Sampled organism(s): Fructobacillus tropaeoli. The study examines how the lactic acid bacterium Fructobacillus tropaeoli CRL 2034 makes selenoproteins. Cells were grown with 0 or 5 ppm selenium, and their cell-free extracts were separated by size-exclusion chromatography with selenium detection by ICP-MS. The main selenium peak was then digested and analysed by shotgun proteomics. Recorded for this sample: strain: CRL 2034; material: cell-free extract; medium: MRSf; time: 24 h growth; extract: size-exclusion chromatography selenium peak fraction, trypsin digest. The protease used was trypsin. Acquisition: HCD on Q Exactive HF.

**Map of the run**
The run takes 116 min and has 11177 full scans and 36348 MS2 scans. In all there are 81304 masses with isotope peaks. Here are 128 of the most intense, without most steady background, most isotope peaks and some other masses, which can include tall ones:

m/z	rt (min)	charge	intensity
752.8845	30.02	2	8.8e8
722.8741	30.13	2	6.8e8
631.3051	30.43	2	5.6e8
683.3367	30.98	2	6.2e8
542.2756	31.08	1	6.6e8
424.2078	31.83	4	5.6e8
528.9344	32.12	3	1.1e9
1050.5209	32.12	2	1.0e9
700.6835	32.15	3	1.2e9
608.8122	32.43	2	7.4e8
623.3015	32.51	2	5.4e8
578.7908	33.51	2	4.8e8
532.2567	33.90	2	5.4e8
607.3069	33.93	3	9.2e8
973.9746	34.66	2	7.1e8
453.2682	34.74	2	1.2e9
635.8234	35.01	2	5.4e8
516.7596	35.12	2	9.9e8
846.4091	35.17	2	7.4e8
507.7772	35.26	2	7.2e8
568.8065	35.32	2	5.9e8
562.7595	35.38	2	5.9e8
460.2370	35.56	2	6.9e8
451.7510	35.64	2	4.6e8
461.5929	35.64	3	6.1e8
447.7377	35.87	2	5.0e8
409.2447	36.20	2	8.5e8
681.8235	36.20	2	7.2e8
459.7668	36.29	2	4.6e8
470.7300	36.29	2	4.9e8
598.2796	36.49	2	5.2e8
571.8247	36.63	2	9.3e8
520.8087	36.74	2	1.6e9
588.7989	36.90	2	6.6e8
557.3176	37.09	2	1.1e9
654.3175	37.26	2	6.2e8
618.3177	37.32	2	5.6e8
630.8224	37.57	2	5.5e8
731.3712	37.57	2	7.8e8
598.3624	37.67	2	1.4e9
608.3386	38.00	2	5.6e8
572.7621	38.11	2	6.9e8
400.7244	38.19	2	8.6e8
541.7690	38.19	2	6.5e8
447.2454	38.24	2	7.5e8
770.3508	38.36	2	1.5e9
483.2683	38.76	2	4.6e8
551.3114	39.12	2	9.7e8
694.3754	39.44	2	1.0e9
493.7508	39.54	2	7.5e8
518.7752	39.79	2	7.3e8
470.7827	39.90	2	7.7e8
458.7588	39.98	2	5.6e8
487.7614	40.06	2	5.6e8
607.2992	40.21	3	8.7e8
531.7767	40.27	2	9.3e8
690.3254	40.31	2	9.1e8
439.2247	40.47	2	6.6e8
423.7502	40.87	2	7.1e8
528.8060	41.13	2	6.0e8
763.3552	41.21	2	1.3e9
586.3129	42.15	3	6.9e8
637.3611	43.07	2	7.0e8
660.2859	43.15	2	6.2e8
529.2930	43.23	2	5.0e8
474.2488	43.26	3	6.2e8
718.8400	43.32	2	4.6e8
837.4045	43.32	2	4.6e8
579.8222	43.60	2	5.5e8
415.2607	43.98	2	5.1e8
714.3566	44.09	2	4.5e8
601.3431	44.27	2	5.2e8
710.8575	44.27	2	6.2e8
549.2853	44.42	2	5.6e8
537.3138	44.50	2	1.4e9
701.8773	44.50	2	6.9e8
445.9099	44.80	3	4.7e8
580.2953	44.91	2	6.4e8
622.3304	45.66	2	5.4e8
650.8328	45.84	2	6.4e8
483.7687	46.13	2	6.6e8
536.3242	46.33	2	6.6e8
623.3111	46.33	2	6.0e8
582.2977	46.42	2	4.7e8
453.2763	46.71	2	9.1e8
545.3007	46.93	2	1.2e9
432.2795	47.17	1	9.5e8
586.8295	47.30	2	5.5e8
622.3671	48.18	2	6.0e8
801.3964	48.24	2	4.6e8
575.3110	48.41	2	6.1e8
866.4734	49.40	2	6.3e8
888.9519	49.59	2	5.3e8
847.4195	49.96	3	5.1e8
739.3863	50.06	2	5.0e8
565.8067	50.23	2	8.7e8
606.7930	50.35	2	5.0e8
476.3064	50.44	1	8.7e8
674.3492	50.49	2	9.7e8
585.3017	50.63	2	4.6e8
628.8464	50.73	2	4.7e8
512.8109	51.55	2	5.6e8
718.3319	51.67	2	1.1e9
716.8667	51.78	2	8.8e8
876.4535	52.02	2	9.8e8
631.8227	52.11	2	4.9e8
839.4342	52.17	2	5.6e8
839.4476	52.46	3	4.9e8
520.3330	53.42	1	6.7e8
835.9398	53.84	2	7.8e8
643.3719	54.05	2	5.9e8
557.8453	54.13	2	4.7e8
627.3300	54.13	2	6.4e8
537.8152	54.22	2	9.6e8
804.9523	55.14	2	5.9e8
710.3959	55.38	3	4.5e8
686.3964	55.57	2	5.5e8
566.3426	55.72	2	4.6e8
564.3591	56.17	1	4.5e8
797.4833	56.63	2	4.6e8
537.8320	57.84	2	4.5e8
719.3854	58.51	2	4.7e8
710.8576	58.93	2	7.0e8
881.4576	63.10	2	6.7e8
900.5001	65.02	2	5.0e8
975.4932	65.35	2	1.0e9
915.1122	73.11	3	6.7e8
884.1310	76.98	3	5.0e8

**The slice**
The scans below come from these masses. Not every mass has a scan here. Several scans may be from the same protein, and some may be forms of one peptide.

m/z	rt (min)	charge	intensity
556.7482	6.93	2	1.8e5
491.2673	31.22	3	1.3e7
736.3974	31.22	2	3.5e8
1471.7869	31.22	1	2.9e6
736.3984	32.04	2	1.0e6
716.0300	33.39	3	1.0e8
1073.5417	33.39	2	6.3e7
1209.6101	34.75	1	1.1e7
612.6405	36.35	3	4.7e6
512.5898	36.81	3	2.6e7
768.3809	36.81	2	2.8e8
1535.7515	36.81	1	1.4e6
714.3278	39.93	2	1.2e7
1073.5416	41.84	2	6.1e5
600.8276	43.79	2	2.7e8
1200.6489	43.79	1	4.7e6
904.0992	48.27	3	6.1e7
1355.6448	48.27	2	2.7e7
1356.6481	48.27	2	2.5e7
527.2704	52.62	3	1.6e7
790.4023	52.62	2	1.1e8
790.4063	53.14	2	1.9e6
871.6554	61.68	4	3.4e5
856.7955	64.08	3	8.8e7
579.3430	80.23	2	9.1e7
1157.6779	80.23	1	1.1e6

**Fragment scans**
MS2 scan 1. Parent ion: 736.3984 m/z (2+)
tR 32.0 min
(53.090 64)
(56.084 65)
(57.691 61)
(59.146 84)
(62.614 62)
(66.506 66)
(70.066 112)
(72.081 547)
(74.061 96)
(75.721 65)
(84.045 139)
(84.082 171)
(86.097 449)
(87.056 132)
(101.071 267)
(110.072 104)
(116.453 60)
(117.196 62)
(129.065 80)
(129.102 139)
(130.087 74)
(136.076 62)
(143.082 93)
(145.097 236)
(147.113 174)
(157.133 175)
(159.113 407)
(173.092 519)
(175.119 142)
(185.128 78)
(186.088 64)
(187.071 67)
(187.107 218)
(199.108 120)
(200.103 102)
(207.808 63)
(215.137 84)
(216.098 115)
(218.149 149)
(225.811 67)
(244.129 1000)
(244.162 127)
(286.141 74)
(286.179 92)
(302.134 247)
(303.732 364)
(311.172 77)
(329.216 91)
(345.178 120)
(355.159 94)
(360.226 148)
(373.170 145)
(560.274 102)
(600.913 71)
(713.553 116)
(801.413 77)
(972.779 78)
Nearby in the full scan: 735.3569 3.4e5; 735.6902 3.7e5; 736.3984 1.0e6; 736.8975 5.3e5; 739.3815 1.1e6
Labelled peaks:
ion	m/z
y(1) +K	147.113
y(2) +A	218.149
y(4) +AA	360.226
y(8)	801.413
b(2) +TA	173.092
b(3) +A	244.129
y(1)-H2O	129.102
y(1)-NH3	130.087
a(1)	74.061
a(2)	145.097
Imm-V	72.081
Imm-Q-NH3	84.045
Imm-K-NH3	84.082
Imm-L/I	86.097
Imm-N	87.056
Imm-Q	101.071
Possible identities:
1. TAAITNVQNAQAAAK | 90%
Protein: Exopolysaccharide export protein/domain GumC/Wzc1 (GumC) (R53137_KAKDMLNK_00104, A0ABN9YNG7)

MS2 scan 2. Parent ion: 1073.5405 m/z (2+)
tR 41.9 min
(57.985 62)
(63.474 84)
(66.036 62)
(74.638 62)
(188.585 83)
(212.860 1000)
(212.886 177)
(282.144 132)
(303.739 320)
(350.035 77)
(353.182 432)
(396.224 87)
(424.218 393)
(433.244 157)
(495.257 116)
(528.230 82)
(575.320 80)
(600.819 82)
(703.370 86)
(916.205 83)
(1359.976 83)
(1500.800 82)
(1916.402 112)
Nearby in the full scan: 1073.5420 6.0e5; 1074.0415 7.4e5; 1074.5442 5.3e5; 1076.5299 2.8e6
Labelled peaks:
ion	m/z
y(4)	433.244
y(6) +AA	575.320
y(7) +Q	703.370
b(3)-NH3	282.144
b(4)-NH3	353.182
b(5)-NH3	424.218
b(6)-NH3	495.257
Possible identities:
1. QAVAAATNTNDITTAQAAGQTK | 60%
Protein: Exopolysaccharide export protein/domain GumC/Wzc1 (GumC) (R53137_KAKDMLNK_00104, A0ABN9YNG7), if the peptide is right

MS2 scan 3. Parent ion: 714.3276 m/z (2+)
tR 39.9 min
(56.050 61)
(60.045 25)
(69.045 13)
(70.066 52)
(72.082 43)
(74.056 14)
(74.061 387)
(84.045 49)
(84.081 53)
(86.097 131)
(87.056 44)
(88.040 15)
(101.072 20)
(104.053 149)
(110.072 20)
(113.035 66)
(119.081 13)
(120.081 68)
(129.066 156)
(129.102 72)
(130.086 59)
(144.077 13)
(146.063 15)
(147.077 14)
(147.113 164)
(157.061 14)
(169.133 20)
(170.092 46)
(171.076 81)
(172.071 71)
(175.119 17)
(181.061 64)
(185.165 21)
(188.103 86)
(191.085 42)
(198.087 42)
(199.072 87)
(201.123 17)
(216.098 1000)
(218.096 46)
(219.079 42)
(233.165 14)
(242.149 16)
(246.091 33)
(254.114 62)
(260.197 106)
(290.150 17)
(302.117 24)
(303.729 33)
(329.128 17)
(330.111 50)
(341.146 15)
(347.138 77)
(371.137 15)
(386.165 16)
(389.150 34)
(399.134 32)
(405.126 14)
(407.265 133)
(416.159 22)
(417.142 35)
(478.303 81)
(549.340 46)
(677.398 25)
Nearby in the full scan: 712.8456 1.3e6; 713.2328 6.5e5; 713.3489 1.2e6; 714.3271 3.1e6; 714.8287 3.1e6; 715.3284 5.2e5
Labelled peaks:
ion	m/z
y(1) +K	147.113
y(2) +L	260.197
y(3) +F	407.265
y(4) +A	478.303
y(5) +A	549.340
y(6) +Q	677.398
b(2) +TN	216.098
b(3) +M	347.138
y(1)-H2O	129.102
y(1)-NH3	130.086
b(2)-H2O	198.087
b(2)-NH3	199.072
b(3)-H2O	329.128
b(3)-NH3	330.111
b(4)-H2O	416.159
b(4)-NH3	417.142
a(1)	74.061
a(2)	188.103
internal MS-CO	191.085
internal NM-CO	218.096
internal MS	219.079
internal NM	246.091
internal AAF	290.150
internal DQAA	386.165
internal SSDD	405.126
Imm-S	60.045
Imm-Q-NH3	84.045
Imm-K-NH3	84.081
Imm-L/I	86.097
Imm-N	87.056
Imm-D	88.040
Imm-Q	101.072
Imm-M	104.053
Imm-F	120.081
Possible identities:
1. TNMSSDDQAAFLK | 99%
Protein: Exopolysaccharide export protein/domain GumC/Wzc1 (GumC) (R53137_KAKDMLNK_00104, A0ABN9YNG7)

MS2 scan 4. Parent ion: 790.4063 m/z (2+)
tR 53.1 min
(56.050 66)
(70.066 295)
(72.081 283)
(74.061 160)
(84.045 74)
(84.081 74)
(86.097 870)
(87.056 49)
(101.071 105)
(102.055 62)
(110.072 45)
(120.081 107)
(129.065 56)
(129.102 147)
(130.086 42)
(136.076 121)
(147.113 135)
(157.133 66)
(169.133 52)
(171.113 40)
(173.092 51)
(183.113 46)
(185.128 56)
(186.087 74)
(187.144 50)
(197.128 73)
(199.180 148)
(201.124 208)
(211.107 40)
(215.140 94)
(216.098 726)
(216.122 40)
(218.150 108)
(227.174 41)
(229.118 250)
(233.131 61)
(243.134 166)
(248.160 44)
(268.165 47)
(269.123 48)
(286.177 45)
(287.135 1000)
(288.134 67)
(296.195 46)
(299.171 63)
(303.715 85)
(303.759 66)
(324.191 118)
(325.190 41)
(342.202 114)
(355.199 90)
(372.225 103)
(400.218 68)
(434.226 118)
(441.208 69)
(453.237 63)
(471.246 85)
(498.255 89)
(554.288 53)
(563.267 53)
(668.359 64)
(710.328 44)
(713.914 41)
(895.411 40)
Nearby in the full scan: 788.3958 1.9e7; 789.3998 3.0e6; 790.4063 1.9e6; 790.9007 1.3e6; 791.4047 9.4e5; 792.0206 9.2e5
Labelled peaks:
ion	m/z
y(1) +K	147.113
y(2) +A	218.150
y(4) +TD	434.226
y(5) +E	563.267
y(6) +F	710.328
y(8) +GQ	895.411
b(2) +TN	216.098
b(3) +A	287.135
b(4) +I	400.218
y(1)-H2O	129.102
y(1)-NH3	130.086
y(2)-NH3	201.124
b(3)-H2O	269.123
b(6)-H2O	554.288
b(7)-NH3	668.359
a(1)	74.061
a(4)	372.225
internal AI-CO	157.133
internal LG	171.113
internal TA	173.092
internal AI	185.128
internal NA	186.087
internal IT-CO	187.144
internal IT-H2O	197.128
internal IT	215.140
internal AIT-H2O	268.165
internal AIT	286.177
internal NAI	299.171
Imm-E-H2O	84.045
Imm-K-NH3	84.081
Imm-L/I	86.097
Imm-N	87.056
Imm-Q	101.071
Imm-E	102.055
Imm-F	120.081
Possible identities:
1. TNAITALGQFETDAK | 90%
Protein: Exopolysaccharide export protein/domain GumC/Wzc1 (GumC) (R53137_KAKDMLNK_00104, A0ABN9YNG7)

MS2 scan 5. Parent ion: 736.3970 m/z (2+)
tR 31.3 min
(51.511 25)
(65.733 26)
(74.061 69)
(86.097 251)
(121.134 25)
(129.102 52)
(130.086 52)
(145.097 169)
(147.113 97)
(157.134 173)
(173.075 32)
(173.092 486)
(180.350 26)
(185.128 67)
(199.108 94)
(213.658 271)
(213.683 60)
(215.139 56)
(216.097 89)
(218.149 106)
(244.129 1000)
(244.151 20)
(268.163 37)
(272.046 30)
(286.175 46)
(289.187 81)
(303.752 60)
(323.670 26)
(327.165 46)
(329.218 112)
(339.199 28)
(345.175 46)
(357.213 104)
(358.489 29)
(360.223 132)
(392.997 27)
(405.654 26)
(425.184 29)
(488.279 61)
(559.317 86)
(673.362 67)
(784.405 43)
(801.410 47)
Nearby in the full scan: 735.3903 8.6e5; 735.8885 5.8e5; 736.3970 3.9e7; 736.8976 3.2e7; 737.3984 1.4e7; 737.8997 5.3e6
The same precursor as scan 1. Recurring here: scan 1's b(2), b(3), y(1), y(2) and y(4).
Labelled peaks:
ion	m/z
y(1) +K	147.113
y(2) +A	218.149
y(3) +A	289.187
y(4) +A	360.223
y(5) +Q	488.279
y(6) +A	559.317
y(7) +N	673.362
b(2) +TA	173.092
b(3) +A	244.129
b(4) +I	357.213
y(1)-H2O	129.102
y(1)-NH3	130.086
b(4)-H2O	339.199
a(1)	74.061
a(2)	145.097
a(4)	329.218
internal AI-CO	157.134
internal AI	185.128
internal IT	215.139
internal TN	216.097
internal AIT-H2O	268.163
internal AIT	286.175
Imm-L/I	86.097
Possible identities:
1. TAAITNVQNAQAAAK | 99%
Protein: Exopolysaccharide export protein/domain GumC/Wzc1 (GumC) (R53137_KAKDMLNK_00104, A0ABN9YNG7)

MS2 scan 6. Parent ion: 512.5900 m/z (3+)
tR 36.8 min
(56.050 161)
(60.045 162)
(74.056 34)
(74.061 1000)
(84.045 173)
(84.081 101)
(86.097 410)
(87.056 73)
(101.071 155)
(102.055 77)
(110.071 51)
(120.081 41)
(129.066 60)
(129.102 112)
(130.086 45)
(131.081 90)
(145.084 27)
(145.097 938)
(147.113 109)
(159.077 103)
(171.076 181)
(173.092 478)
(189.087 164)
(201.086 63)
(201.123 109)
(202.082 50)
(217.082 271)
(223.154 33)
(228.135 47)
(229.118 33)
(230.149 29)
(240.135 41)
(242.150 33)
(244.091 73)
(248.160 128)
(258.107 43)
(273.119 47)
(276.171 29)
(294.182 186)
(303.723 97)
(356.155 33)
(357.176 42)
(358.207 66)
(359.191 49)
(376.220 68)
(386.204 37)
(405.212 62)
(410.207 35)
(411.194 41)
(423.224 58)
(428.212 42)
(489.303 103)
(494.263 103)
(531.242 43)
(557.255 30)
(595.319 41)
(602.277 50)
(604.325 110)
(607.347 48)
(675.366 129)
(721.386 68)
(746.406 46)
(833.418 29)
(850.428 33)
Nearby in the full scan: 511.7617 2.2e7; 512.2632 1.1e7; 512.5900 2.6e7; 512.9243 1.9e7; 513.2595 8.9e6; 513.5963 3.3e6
Labelled peaks:
ion	m/z
y(1) +K	147.113
y(1) 2+	74.061
y(2) +T	248.160
y(3) +Q	376.220
y(4) +L	489.303
y(5) +D	604.325
y(6) +A	675.366
y(7) +A	746.406
b(2) +TD	217.082
b(5) +LSN	531.242
b(6) +A	602.277
y(1)-H2O	129.102
y(1)-NH3	130.086
y(2)-H2O	230.149
y(3)-H2O	358.207
y(3)-NH3	359.191
y(10)-H2O 2+	494.263
a(2)	189.087
internal AAD	258.107
internal SNA	273.119
internal DLQ	357.176
internal LSNA	386.204
internal ADLQ	428.212
Imm-S	60.045
Imm-Q-NH3	84.045
Imm-K-NH3	84.081
Imm-L/I	86.097
Imm-N	87.056
Imm-Q	101.071
Possible identities:
1. TDLSNATSAADLQTK | 99%
Protein: Exopolysaccharide export protein/domain GumC/Wzc1 (GumC) (R53137_KAKDMLNK_00104, A0ABN9YNG7)
Likely also present: TAENLAEFK/2 at m/z 511.76, with b(2) 173.092, y(2) 294.182, y(3) 423.224, y(5) 607.347, y(6) 721.386, y(7) 850.428

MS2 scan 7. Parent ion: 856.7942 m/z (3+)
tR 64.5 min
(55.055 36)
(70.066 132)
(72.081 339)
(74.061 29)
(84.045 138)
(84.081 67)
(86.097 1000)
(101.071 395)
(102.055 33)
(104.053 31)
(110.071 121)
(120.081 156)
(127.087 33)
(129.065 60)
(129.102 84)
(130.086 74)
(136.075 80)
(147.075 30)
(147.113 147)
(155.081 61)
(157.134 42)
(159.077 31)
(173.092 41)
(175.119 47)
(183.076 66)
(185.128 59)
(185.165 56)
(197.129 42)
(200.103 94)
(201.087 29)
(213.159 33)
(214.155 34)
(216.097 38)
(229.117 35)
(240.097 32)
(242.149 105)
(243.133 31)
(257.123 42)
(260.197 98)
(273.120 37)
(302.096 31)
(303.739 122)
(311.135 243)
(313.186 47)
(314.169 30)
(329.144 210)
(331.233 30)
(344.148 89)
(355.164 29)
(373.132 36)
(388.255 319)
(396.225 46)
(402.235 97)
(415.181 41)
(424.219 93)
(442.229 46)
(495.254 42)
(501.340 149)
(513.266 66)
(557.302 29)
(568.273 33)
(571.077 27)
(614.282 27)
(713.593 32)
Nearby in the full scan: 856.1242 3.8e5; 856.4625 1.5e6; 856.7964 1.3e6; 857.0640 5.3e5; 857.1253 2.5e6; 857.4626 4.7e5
Labelled peaks:
ion	m/z
y(1) +K	147.113
y(1) 2+	74.061
y(2) +L	260.197
y(3) +A	331.233
y(4) +G	388.255
y(5) +I	501.340
b(2) +EA	201.087
b(3) +Q	329.144
b(4) +I	442.229
b(5) +A	513.266
y(1)-H2O	129.102
y(1)-NH3	130.086
b(2)-H2O	183.076
b(3)-H2O	311.135
b(4)-H2O	424.219
b(5)-H2O	495.254
a(1)	102.055
a(2)	173.092
internal GA	129.065
internal IA-CO	157.134
internal AS	159.077
internal IA	185.128
internal VL-CO	185.165
internal AQ	200.103
internal VL	213.159
internal QI-CO	214.155
internal TN	216.097
internal LD	229.117
internal QI	242.149
internal QQ	257.123
internal DDA	302.096
internal AQI	313.186
internal DDAA	373.132
internal LDDA	415.181
Imm-V	72.081
Imm-E-H2O	84.045
Imm-K-NH3	84.081
Imm-L/I	86.097
Imm-Q	101.071
Possible identities:
1. EAQIASDAVLDDAALQQTNIIGALK | 90%
Protein: Exopolysaccharide export protein/domain GumC/Wzc1 (GumC) (R53137_KAKDMLNK_00104, A0ABN9YNG7)

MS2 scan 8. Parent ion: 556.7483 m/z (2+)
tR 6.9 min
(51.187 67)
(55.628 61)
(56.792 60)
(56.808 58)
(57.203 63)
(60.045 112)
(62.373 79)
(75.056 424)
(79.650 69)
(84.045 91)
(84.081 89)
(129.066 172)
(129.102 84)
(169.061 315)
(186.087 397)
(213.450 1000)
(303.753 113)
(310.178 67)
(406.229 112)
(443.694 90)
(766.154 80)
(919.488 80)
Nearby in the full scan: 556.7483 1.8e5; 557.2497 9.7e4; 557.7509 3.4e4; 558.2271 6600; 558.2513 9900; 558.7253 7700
Labelled peaks:
ion	m/z
y(4)	406.229
b(2) +GQ	186.087
y(1)-H2O	129.102
b(2)-NH3	169.061
Imm-S	60.045
Imm-Q-NH3	84.045
Imm-K-NH3	84.081
Possible identities:
1. GQSDTAM[Oxidation]STAK | 60%
Protein: Exopolysaccharide export protein/domain GumC/Wzc1 (GumC) (R53137_KAKDMLNK_00104, A0ABN9YNG7), if the peptide is right

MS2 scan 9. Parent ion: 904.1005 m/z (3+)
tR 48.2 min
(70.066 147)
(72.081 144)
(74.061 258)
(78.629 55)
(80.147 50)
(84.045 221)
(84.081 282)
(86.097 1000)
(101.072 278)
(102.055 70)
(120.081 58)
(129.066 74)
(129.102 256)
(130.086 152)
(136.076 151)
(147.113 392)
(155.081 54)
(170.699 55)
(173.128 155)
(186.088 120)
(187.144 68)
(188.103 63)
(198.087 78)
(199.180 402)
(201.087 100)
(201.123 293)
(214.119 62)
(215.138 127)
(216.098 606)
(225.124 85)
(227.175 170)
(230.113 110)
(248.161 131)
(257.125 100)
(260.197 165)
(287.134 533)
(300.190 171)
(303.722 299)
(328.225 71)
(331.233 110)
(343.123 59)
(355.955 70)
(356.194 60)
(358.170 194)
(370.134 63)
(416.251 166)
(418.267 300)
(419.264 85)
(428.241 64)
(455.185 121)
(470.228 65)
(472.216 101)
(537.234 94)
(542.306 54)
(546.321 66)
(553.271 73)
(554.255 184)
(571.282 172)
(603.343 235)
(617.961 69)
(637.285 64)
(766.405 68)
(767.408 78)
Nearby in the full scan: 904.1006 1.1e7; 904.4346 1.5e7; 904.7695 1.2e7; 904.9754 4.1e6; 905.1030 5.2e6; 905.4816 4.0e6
Labelled peaks:
ion	m/z
y(1) +K	147.113
y(1) 2+	74.061
y(2) +L	260.197
y(3) +A	331.233
y(4) +S	418.267
y(5) +Q	546.321
y(6) +G	603.343
y(7) +Y	766.405
b(2) +TN	216.098
b(3) +A	287.134
b(4) +A	358.170
b(5) +N	472.216
b(6) +V	571.282
y(1)-H2O	129.102
y(1)-NH3	130.086
y(4)-NH3 2+	201.123
b(2)-H2O	198.087
b(5)-NH3	455.185
b(6)-H2O	553.271
b(6)-NH3	554.255
b(8)-H2O	767.408
a(2)	188.103
internal NA	186.088
internal TL-CO	187.144
internal AE	201.087
internal NV	214.119
internal TL	215.138
internal TQ	230.113
internal NAA	257.125
internal AANV	356.194
Imm-V	72.081
Imm-E-H2O	84.045
Imm-K-NH3	84.081
Imm-L/I	86.097
Imm-Q	101.072
Imm-E	102.055
Imm-Y	136.076
Possible identities:
1. TNAANVTLTQDGSQAELDDYGQSALK | 90%
Protein: Exopolysaccharide export protein/domain GumC/Wzc1 (GumC) (R53137_KAKDMLNK_00104, A0ABN9YNG7)

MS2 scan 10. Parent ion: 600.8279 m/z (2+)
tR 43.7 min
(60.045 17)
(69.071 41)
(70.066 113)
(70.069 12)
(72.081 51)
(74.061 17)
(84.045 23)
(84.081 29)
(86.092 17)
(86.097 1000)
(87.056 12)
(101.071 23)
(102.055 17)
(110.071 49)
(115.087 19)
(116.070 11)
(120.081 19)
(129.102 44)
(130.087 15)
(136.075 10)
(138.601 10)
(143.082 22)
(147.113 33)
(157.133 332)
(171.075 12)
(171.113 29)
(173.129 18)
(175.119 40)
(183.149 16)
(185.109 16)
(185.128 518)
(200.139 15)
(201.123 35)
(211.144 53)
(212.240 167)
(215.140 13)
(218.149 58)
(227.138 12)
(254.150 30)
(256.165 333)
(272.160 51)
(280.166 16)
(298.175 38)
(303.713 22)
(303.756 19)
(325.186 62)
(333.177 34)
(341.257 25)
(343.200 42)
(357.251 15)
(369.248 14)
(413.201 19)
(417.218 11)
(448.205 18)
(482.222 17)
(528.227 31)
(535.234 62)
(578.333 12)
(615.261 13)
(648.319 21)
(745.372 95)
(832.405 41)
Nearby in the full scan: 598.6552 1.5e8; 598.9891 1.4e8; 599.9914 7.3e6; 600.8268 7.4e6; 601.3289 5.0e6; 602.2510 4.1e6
Labelled peaks:
ion	m/z
y(1) +K	147.113
y(2) +A	218.149
y(3) +D	333.177
y(4) +D	448.205
y(5) +S	535.234
y(6) +L	648.319
y(7) +P	745.372
y(8) +S	832.405
b(2) +IA	185.128
b(3) +A	256.165
b(4) +L	369.248
y(1)-H2O	129.102
y(1)-NH3	130.087
y(2)-H2O	200.139
y(2)-NH3	201.123
a(2)	157.133
a(4)	341.257
internal AA-CO	115.087
internal AA	143.082
internal PL-CO	183.149
internal PL	211.144
internal ALS-H2O	254.150
internal ALS	272.160
internal LSP-H2O	280.166
internal LSP	298.175
internal AALS	343.200
internal PLSD	413.201
internal PLSDD	528.227
Imm-S	60.045
Imm-P	70.066
Imm-K-NH3	84.081
Imm-L/I	86.097
Possible identities:
1. IAALSPLSDDAK | 99%
Protein: Exopolysaccharide export protein/domain GumC/Wzc1 (GumC) (R53137_KAKDMLNK_00104, A0ABN9YNG7)

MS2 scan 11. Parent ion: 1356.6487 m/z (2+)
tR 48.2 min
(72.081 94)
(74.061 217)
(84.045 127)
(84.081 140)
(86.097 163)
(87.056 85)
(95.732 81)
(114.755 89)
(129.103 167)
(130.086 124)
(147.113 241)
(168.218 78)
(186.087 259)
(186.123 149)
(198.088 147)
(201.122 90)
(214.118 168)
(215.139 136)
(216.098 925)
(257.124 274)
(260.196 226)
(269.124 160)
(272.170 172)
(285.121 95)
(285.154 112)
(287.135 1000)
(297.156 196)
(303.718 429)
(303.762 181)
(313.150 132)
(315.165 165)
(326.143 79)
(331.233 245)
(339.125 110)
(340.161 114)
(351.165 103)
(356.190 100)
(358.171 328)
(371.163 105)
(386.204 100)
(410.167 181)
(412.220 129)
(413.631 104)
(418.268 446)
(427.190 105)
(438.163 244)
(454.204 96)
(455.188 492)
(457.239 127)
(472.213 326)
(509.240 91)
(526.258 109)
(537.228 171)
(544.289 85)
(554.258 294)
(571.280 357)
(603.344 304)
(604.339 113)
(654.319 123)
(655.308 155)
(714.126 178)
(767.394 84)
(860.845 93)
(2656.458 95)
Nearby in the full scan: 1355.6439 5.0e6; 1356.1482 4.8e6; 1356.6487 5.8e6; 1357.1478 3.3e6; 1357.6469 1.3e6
Labelled peaks:
ion	m/z
y(1) +K	147.113
y(2) +L	260.196
y(3) +A	331.233
y(4) +S	418.268
y(6) +GQ	603.344
b(2) +TN	216.098
b(3) +A	287.135
b(4) +A	358.171
b(5) +N	472.213
b(6) +V	571.280
y(1)-H2O	129.103
y(1)-NH3	130.086
b(2)-H2O	198.088
b(3)-H2O	269.124
b(4)-H2O	340.161
b(5)-H2O	454.204
b(5)-NH3	455.188
b(6)-NH3	554.258
b(7)-H2O	654.319
b(7)-NH3	655.308
b(8)-H2O	767.394
a(1)	74.061
internal NA	186.087
internal NV-CO	186.123
internal VT	201.122
internal NV	214.118
internal TL	215.139
internal NAA	257.124
internal ANV	285.154
internal NVT-H2O	297.156
internal NVT	315.165
internal AANV	356.190
internal ANVT	386.204
Imm-V	72.081
Imm-E-H2O	84.045
Imm-K-NH3	84.081
Imm-L/I	86.097
Imm-N	87.056
Possible identities:
1. TNAANVTLTQDGSQAELDDYGQSALK at M+2 | 90%
Protein: Exopolysaccharide export protein/domain GumC/Wzc1 (GumC) (R53137_KAKDMLNK_00104, A0ABN9YNG7)

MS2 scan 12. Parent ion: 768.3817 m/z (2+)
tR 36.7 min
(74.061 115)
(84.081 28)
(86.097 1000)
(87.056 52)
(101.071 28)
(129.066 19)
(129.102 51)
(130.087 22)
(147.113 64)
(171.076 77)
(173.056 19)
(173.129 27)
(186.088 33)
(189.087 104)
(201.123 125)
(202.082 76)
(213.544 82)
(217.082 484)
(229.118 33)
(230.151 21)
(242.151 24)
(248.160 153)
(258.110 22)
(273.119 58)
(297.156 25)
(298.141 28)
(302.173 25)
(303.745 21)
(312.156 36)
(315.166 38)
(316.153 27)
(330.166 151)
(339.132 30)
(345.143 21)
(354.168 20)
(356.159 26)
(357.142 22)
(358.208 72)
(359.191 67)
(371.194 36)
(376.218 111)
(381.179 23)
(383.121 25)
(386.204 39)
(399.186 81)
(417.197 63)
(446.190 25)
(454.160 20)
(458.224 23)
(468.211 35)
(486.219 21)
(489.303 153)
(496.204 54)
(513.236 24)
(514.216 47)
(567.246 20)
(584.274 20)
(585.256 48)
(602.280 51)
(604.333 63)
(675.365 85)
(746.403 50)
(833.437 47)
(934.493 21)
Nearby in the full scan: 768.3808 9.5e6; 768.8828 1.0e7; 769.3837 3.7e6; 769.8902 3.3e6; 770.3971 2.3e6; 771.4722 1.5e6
The same neutral mass as scan 6, in a different charge state and at about the same time. Recurring here: that scan's b(6), y(1), y(2), y(3), y(4), y(5), y(6) and y(7).
Labelled peaks:
ion	m/z
y(1) +K	147.113
y(2) +T	248.160
y(3) +Q	376.218
y(4) +L	489.303
y(5) +D	604.333
y(6) +A	675.365
y(7) +A	746.403
y(8) +S	833.437
b(2) +TD	217.082
b(3) +L	330.166
b(4) +S	417.197
b(6) +NA	602.280
y(1)-H2O	129.102
y(1)-NH3	130.087
y(2)-H2O	230.151
y(3)-H2O	358.208
y(3)-NH3	359.191
b(3)-H2O	312.156
b(4)-H2O	399.186
b(5)-H2O	513.236
b(5)-NH3	514.216
b(6)-NH3	585.256
a(1)	74.061
a(2)	189.087
a(3)	302.173
internal LS-CO	173.129
internal NA	186.088
internal LS	201.123
internal SN	202.082
internal DL	229.118
internal LQ	242.151
internal AAD	258.110
internal SNA	273.119
internal LSN-H2O	297.156
internal LSN	315.166
internal SAAD	345.143
internal AADL	371.194
internal LSNA	386.204
internal DLQT	458.224
Imm-K-NH3	84.081
Imm-L/I	86.097
Imm-N	87.056
Imm-Q	101.071
Possible identities:
1. TDLSNATSAADLQTK | 99%
Protein: Exopolysaccharide export protein/domain GumC/Wzc1 (GumC) (R53137_KAKDMLNK_00104, A0ABN9YNG7)

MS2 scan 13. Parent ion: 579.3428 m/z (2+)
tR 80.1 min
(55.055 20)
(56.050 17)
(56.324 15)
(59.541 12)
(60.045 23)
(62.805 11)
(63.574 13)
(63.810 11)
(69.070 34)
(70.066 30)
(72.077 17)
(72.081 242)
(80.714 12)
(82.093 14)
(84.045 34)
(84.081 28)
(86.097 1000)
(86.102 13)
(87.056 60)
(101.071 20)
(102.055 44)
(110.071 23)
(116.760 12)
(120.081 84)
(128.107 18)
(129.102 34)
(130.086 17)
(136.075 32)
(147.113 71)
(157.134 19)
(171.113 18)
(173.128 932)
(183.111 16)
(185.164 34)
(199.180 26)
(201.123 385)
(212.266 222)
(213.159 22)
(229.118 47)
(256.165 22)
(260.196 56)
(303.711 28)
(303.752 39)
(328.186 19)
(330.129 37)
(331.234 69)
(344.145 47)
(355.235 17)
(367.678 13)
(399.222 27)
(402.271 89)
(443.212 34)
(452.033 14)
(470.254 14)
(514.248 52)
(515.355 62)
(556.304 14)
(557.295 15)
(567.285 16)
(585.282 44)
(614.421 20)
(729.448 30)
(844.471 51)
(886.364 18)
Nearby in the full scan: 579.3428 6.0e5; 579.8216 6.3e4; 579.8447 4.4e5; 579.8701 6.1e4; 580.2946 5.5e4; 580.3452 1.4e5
Labelled peaks:
ion	m/z
y(1) +K	147.113
y(2) +L	260.196
y(3) +A	331.234
y(4) +A	402.271
y(5) +L	515.355
y(6) +V	614.421
y(7) +D	729.448
y(8) +D	844.471
b(2) +SL	201.123
y(1)-H2O	129.102
y(1)-NH3	130.086
b(2)-H2O	183.111
a(1)	60.045
a(2)	173.128
internal VL-CO	185.164
internal VL	213.159
internal ID	229.118
internal LAA	256.165
internal DVL	328.186
internal DDV	330.129
internal IDD	344.145
internal VLAA	355.235
internal DVLA	399.222
internal IDDV	443.212
Imm-V	72.081
Imm-K-NH3	84.081
Imm-L/I	86.097
Possible identities:
1. SLIDDVLAALK | 99%
Protein: Exopolysaccharide export protein/domain GumC/Wzc1 (GumC) (R53137_KAKDMLNK_00104, A0ABN9YNG7)

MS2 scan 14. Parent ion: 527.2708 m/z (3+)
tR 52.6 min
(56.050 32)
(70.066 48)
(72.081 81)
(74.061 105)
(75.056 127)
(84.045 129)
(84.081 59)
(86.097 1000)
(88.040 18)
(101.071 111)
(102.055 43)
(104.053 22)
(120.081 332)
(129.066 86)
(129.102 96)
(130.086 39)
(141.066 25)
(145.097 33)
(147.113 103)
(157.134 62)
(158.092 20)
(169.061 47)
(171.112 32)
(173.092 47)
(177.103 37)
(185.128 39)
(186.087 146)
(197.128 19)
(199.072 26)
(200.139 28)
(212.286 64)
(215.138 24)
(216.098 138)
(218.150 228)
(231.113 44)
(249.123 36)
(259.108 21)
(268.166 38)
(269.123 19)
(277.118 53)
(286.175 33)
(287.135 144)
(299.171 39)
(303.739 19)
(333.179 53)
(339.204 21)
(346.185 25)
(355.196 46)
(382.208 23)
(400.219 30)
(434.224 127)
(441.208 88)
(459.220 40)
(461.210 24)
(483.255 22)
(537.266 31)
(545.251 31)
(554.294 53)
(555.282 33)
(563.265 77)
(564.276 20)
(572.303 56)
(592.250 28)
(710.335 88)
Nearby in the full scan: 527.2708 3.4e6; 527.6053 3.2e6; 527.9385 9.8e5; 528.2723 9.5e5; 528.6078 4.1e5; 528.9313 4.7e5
The same neutral mass as scan 4, at another charge. The peaks in common include scan 4's b(2), b(3), b(4), y(1), y(2), y(4), y(5) and y(6).
Labelled peaks:
ion	m/z
y(1) +K	147.113
y(1) 2+	74.061
y(2) +A	218.150
y(3) +D	333.179
y(4) +T	434.224
y(5) +E	563.265
y(6) +F	710.335
b(2) +TN	216.098
b(3) +A	287.135
b(4) +I	400.219
b(6) +TA	572.303
y(1)-H2O	129.102
y(1)-NH3	130.086
y(2)-H2O	200.139
y(5)-H2O	545.251
b(2)-NH3	199.072
b(3)-H2O	269.123
b(4)-H2O	382.208
b(5)-H2O	483.255
b(6)-H2O	554.294
b(6)-NH3	555.282
internal TA-CO	145.097
internal AI-CO	157.134
internal NA-CO	158.092
internal LG	171.112
internal TA	173.092
internal AI	185.128
internal NA	186.087
internal IT-H2O	197.128
internal IT	215.138
internal FE-CO	249.123
internal FE-H2O	259.108
internal AIT-H2O	268.166
internal FE	277.118
internal AIT	286.175
internal NAI	299.171
Imm-E-H2O	84.045
Imm-K-NH3	84.081
Imm-L/I	86.097
Imm-D	88.040
Imm-Q	101.071
Imm-E	102.055
Imm-F	120.081
Possible identities:
1. TNAITALGQFETDAK | 99%
Protein: Exopolysaccharide export protein/domain GumC/Wzc1 (GumC) (R53137_KAKDMLNK_00104, A0ABN9YNG7)

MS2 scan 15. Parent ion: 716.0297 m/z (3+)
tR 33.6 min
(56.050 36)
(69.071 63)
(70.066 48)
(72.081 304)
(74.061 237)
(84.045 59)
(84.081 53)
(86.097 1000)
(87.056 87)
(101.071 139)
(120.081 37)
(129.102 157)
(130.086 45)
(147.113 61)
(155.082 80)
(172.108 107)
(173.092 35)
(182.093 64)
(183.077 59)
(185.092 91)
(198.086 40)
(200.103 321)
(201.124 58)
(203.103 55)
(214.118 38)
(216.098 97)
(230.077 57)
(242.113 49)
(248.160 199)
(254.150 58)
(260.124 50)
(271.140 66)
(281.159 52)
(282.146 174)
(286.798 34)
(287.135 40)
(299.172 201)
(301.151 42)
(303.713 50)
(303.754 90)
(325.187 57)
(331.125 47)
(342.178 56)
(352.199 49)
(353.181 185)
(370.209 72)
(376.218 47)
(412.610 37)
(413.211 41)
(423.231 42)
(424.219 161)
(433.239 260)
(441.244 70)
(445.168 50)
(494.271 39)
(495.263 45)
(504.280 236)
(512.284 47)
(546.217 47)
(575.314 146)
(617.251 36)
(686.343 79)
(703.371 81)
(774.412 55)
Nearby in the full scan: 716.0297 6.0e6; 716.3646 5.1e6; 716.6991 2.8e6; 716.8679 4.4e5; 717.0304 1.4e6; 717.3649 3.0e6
Labelled peaks:
ion	m/z
y(1) +K	147.113
y(1) 2+	74.061
y(2) +T	248.160
y(3) +Q	376.218
y(4) +G	433.239
y(5) +A	504.280
y(6) +A	575.314
y(7) +Q	703.371
y(8) +A	774.412
b(2) +QA	200.103
b(3) +V	299.172
b(4) +A	370.209
b(5) +A	441.244
b(6) +A	512.284
y(1)-H2O	129.102
y(1)-NH3	130.086
y(7)-NH3	686.343
b(2)-H2O	182.093
b(2)-NH3	183.077
b(3)-H2O	281.159
b(3)-NH3	282.146
b(4)-H2O	352.199
b(4)-NH3	353.181
b(5)-H2O	423.231
b(5)-NH3	424.219
b(6)-H2O	494.271
b(6)-NH3	495.263
a(1)	101.071
a(2)	172.108
internal AT-H2O	155.082
internal AT	173.092
internal TT-H2O	185.092
internal TN-H2O	198.086
internal TT	203.103
internal AAA	214.118
internal TN	216.098
internal ND	230.077
internal AQA	271.140
internal ATN	287.135
internal TAQ	301.151
internal TND	331.125
internal AQAA	342.178
internal NTND	445.168
Imm-V	72.081
Imm-Q-NH3	84.045
Imm-K-NH3	84.081
Imm-L/I	86.097
Imm-N	87.056
Possible identities:
1. QAVAAATNTNDITTAQAAGQTK | 99%
Protein: Exopolysaccharide export protein/domain GumC/Wzc1 (GumC) (R53137_KAKDMLNK_00104, A0ABN9YNG7)

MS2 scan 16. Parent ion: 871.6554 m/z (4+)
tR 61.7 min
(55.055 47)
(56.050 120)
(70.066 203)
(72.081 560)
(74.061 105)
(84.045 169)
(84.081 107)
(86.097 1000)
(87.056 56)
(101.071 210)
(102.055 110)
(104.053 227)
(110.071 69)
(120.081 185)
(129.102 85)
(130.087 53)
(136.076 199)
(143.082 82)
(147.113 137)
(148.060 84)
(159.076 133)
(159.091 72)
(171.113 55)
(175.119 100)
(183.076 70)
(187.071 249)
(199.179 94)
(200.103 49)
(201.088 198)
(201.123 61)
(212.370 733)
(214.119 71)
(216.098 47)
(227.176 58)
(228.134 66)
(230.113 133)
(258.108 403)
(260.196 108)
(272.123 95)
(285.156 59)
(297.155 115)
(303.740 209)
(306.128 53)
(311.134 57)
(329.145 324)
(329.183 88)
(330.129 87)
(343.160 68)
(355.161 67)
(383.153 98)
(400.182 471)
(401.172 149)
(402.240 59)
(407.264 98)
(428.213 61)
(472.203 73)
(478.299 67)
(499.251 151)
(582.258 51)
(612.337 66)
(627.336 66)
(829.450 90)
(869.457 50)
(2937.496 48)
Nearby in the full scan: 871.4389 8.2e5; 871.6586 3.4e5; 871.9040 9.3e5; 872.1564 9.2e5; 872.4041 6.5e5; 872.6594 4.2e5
Compared with scan 3, this peptide measures about 2055.95 Da heavier. Recurring here: that scan's y(1), y(2), y(3) and y(4).
Labelled peaks:
ion	m/z
y(1) +K	147.113
y(1) 2+	74.061
y(2) +L	260.196
y(3) +F	407.264
y(4) +A	478.299
b(2) +DA	187.071
b(3) +A	258.108
b(4) +A	329.145
b(5) +A	400.182
b(6) +V	499.251
b(7) +I	612.337
y(1)-H2O	129.102
y(1)-NH3	130.087
b(4)-H2O	311.134
a(2)	159.076
a(3)	230.113
internal AA	143.082
internal AV	171.113
internal AQ	200.103
internal VT	201.123
internal AAA	214.119
internal TN	216.098
internal QV	228.134
internal VQG	285.156
internal QVT	329.183
Imm-V	72.081
Imm-Q-NH3	84.045
Imm-K-NH3	84.081
Imm-L/I	86.097
Imm-N	87.056
Imm-Q	101.071
Imm-M	104.053
Imm-F	120.081
Possible identities:
1. DAAAAVIDSDANAQVTQVQGMTNMSSDDQAAFLK | 90%
Protein: Exopolysaccharide export protein/domain GumC/Wzc1 (GumC) (R53137_KAKDMLNK_00104, A0ABN9YNG7)

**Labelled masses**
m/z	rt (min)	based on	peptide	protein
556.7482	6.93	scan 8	GQSDTAM[Oxidation]STAK (uncertain)	Exopolysaccharide export protein/domain GumC/Wzc1 (GumC) (A0ABN9YNG7), if the peptide is right
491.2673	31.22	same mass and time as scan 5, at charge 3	TAAITNVQNAQAAAK	Exopolysaccharide export protein/domain GumC/Wzc1 (GumC) (A0ABN9YNG7)
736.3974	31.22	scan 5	TAAITNVQNAQAAAK	Exopolysaccharide export protein/domain GumC/Wzc1 (GumC) (A0ABN9YNG7)
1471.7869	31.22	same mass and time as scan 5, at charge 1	TAAITNVQNAQAAAK	Exopolysaccharide export protein/domain GumC/Wzc1 (GumC) (A0ABN9YNG7)
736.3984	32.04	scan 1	TAAITNVQNAQAAAK	Exopolysaccharide export protein/domain GumC/Wzc1 (GumC) (A0ABN9YNG7)
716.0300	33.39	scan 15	QAVAAATNTNDITTAQAAGQTK	Exopolysaccharide export protein/domain GumC/Wzc1 (GumC) (A0ABN9YNG7)
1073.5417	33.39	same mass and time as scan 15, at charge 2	QAVAAATNTNDITTAQAAGQTK	Exopolysaccharide export protein/domain GumC/Wzc1 (GumC) (A0ABN9YNG7)
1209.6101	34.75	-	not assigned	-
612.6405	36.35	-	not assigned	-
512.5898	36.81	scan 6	TDLSNATSAADLQTK	Exopolysaccharide export protein/domain GumC/Wzc1 (GumC) (A0ABN9YNG7)
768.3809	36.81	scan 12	TDLSNATSAADLQTK	Exopolysaccharide export protein/domain GumC/Wzc1 (GumC) (A0ABN9YNG7)
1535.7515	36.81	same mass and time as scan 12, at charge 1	TDLSNATSAADLQTK	Exopolysaccharide export protein/domain GumC/Wzc1 (GumC) (A0ABN9YNG7)
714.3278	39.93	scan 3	TNMSSDDQAAFLK	Exopolysaccharide export protein/domain GumC/Wzc1 (GumC) (A0ABN9YNG7)
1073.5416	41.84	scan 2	QAVAAATNTNDITTAQAAGQTK (uncertain)	Exopolysaccharide export protein/domain GumC/Wzc1 (GumC) (A0ABN9YNG7), if the peptide is right
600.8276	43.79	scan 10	IAALSPLSDDAK	Exopolysaccharide export protein/domain GumC/Wzc1 (GumC) (A0ABN9YNG7)
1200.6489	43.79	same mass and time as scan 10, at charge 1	IAALSPLSDDAK	Exopolysaccharide export protein/domain GumC/Wzc1 (GumC) (A0ABN9YNG7)
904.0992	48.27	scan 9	TNAANVTLTQDGSQAELDDYGQSALK	Exopolysaccharide export protein/domain GumC/Wzc1 (GumC) (A0ABN9YNG7)
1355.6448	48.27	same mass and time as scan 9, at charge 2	TNAANVTLTQDGSQAELDDYGQSALK	Exopolysaccharide export protein/domain GumC/Wzc1 (GumC) (A0ABN9YNG7)
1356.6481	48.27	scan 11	TNAANVTLTQDGSQAELDDYGQSALK at M+2	Exopolysaccharide export protein/domain GumC/Wzc1 (GumC) (A0ABN9YNG7)
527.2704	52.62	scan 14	TNAITALGQFETDAK	Exopolysaccharide export protein/domain GumC/Wzc1 (GumC) (A0ABN9YNG7)
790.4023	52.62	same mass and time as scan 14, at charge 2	TNAITALGQFETDAK	Exopolysaccharide export protein/domain GumC/Wzc1 (GumC) (A0ABN9YNG7)
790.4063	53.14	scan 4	TNAITALGQFETDAK	Exopolysaccharide export protein/domain GumC/Wzc1 (GumC) (A0ABN9YNG7)
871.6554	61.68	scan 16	DAAAAVIDSDANAQVTQVQGMTNMSSDDQAAFLK	Exopolysaccharide export protein/domain GumC/Wzc1 (GumC) (A0ABN9YNG7)
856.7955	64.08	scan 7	EAQIASDAVLDDAALQQTNIIGALK	Exopolysaccharide export protein/domain GumC/Wzc1 (GumC) (A0ABN9YNG7)
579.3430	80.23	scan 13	SLIDDVLAALK	Exopolysaccharide export protein/domain GumC/Wzc1 (GumC) (A0ABN9YNG7)
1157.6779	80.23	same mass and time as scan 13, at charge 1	SLIDDVLAALK	Exopolysaccharide export protein/domain GumC/Wzc1 (GumC) (A0ABN9YNG7)

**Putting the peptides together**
- Scans 1, 3, 4, 5, 6, 7, 9, 10, 11, 12, 13, 14, 15 and 16: 10 peptides of Exopolysaccharide export protein/domain GumC/Wzc1 (GumC) (R53137_KAKDMLNK_00104, A0ABN9YNG7). These scans cover residues 672-705, 716-756, 791-801, 827-841, 844-855 and 925-986 of its 5165 residues. Scans 2 and 8 may belong here too.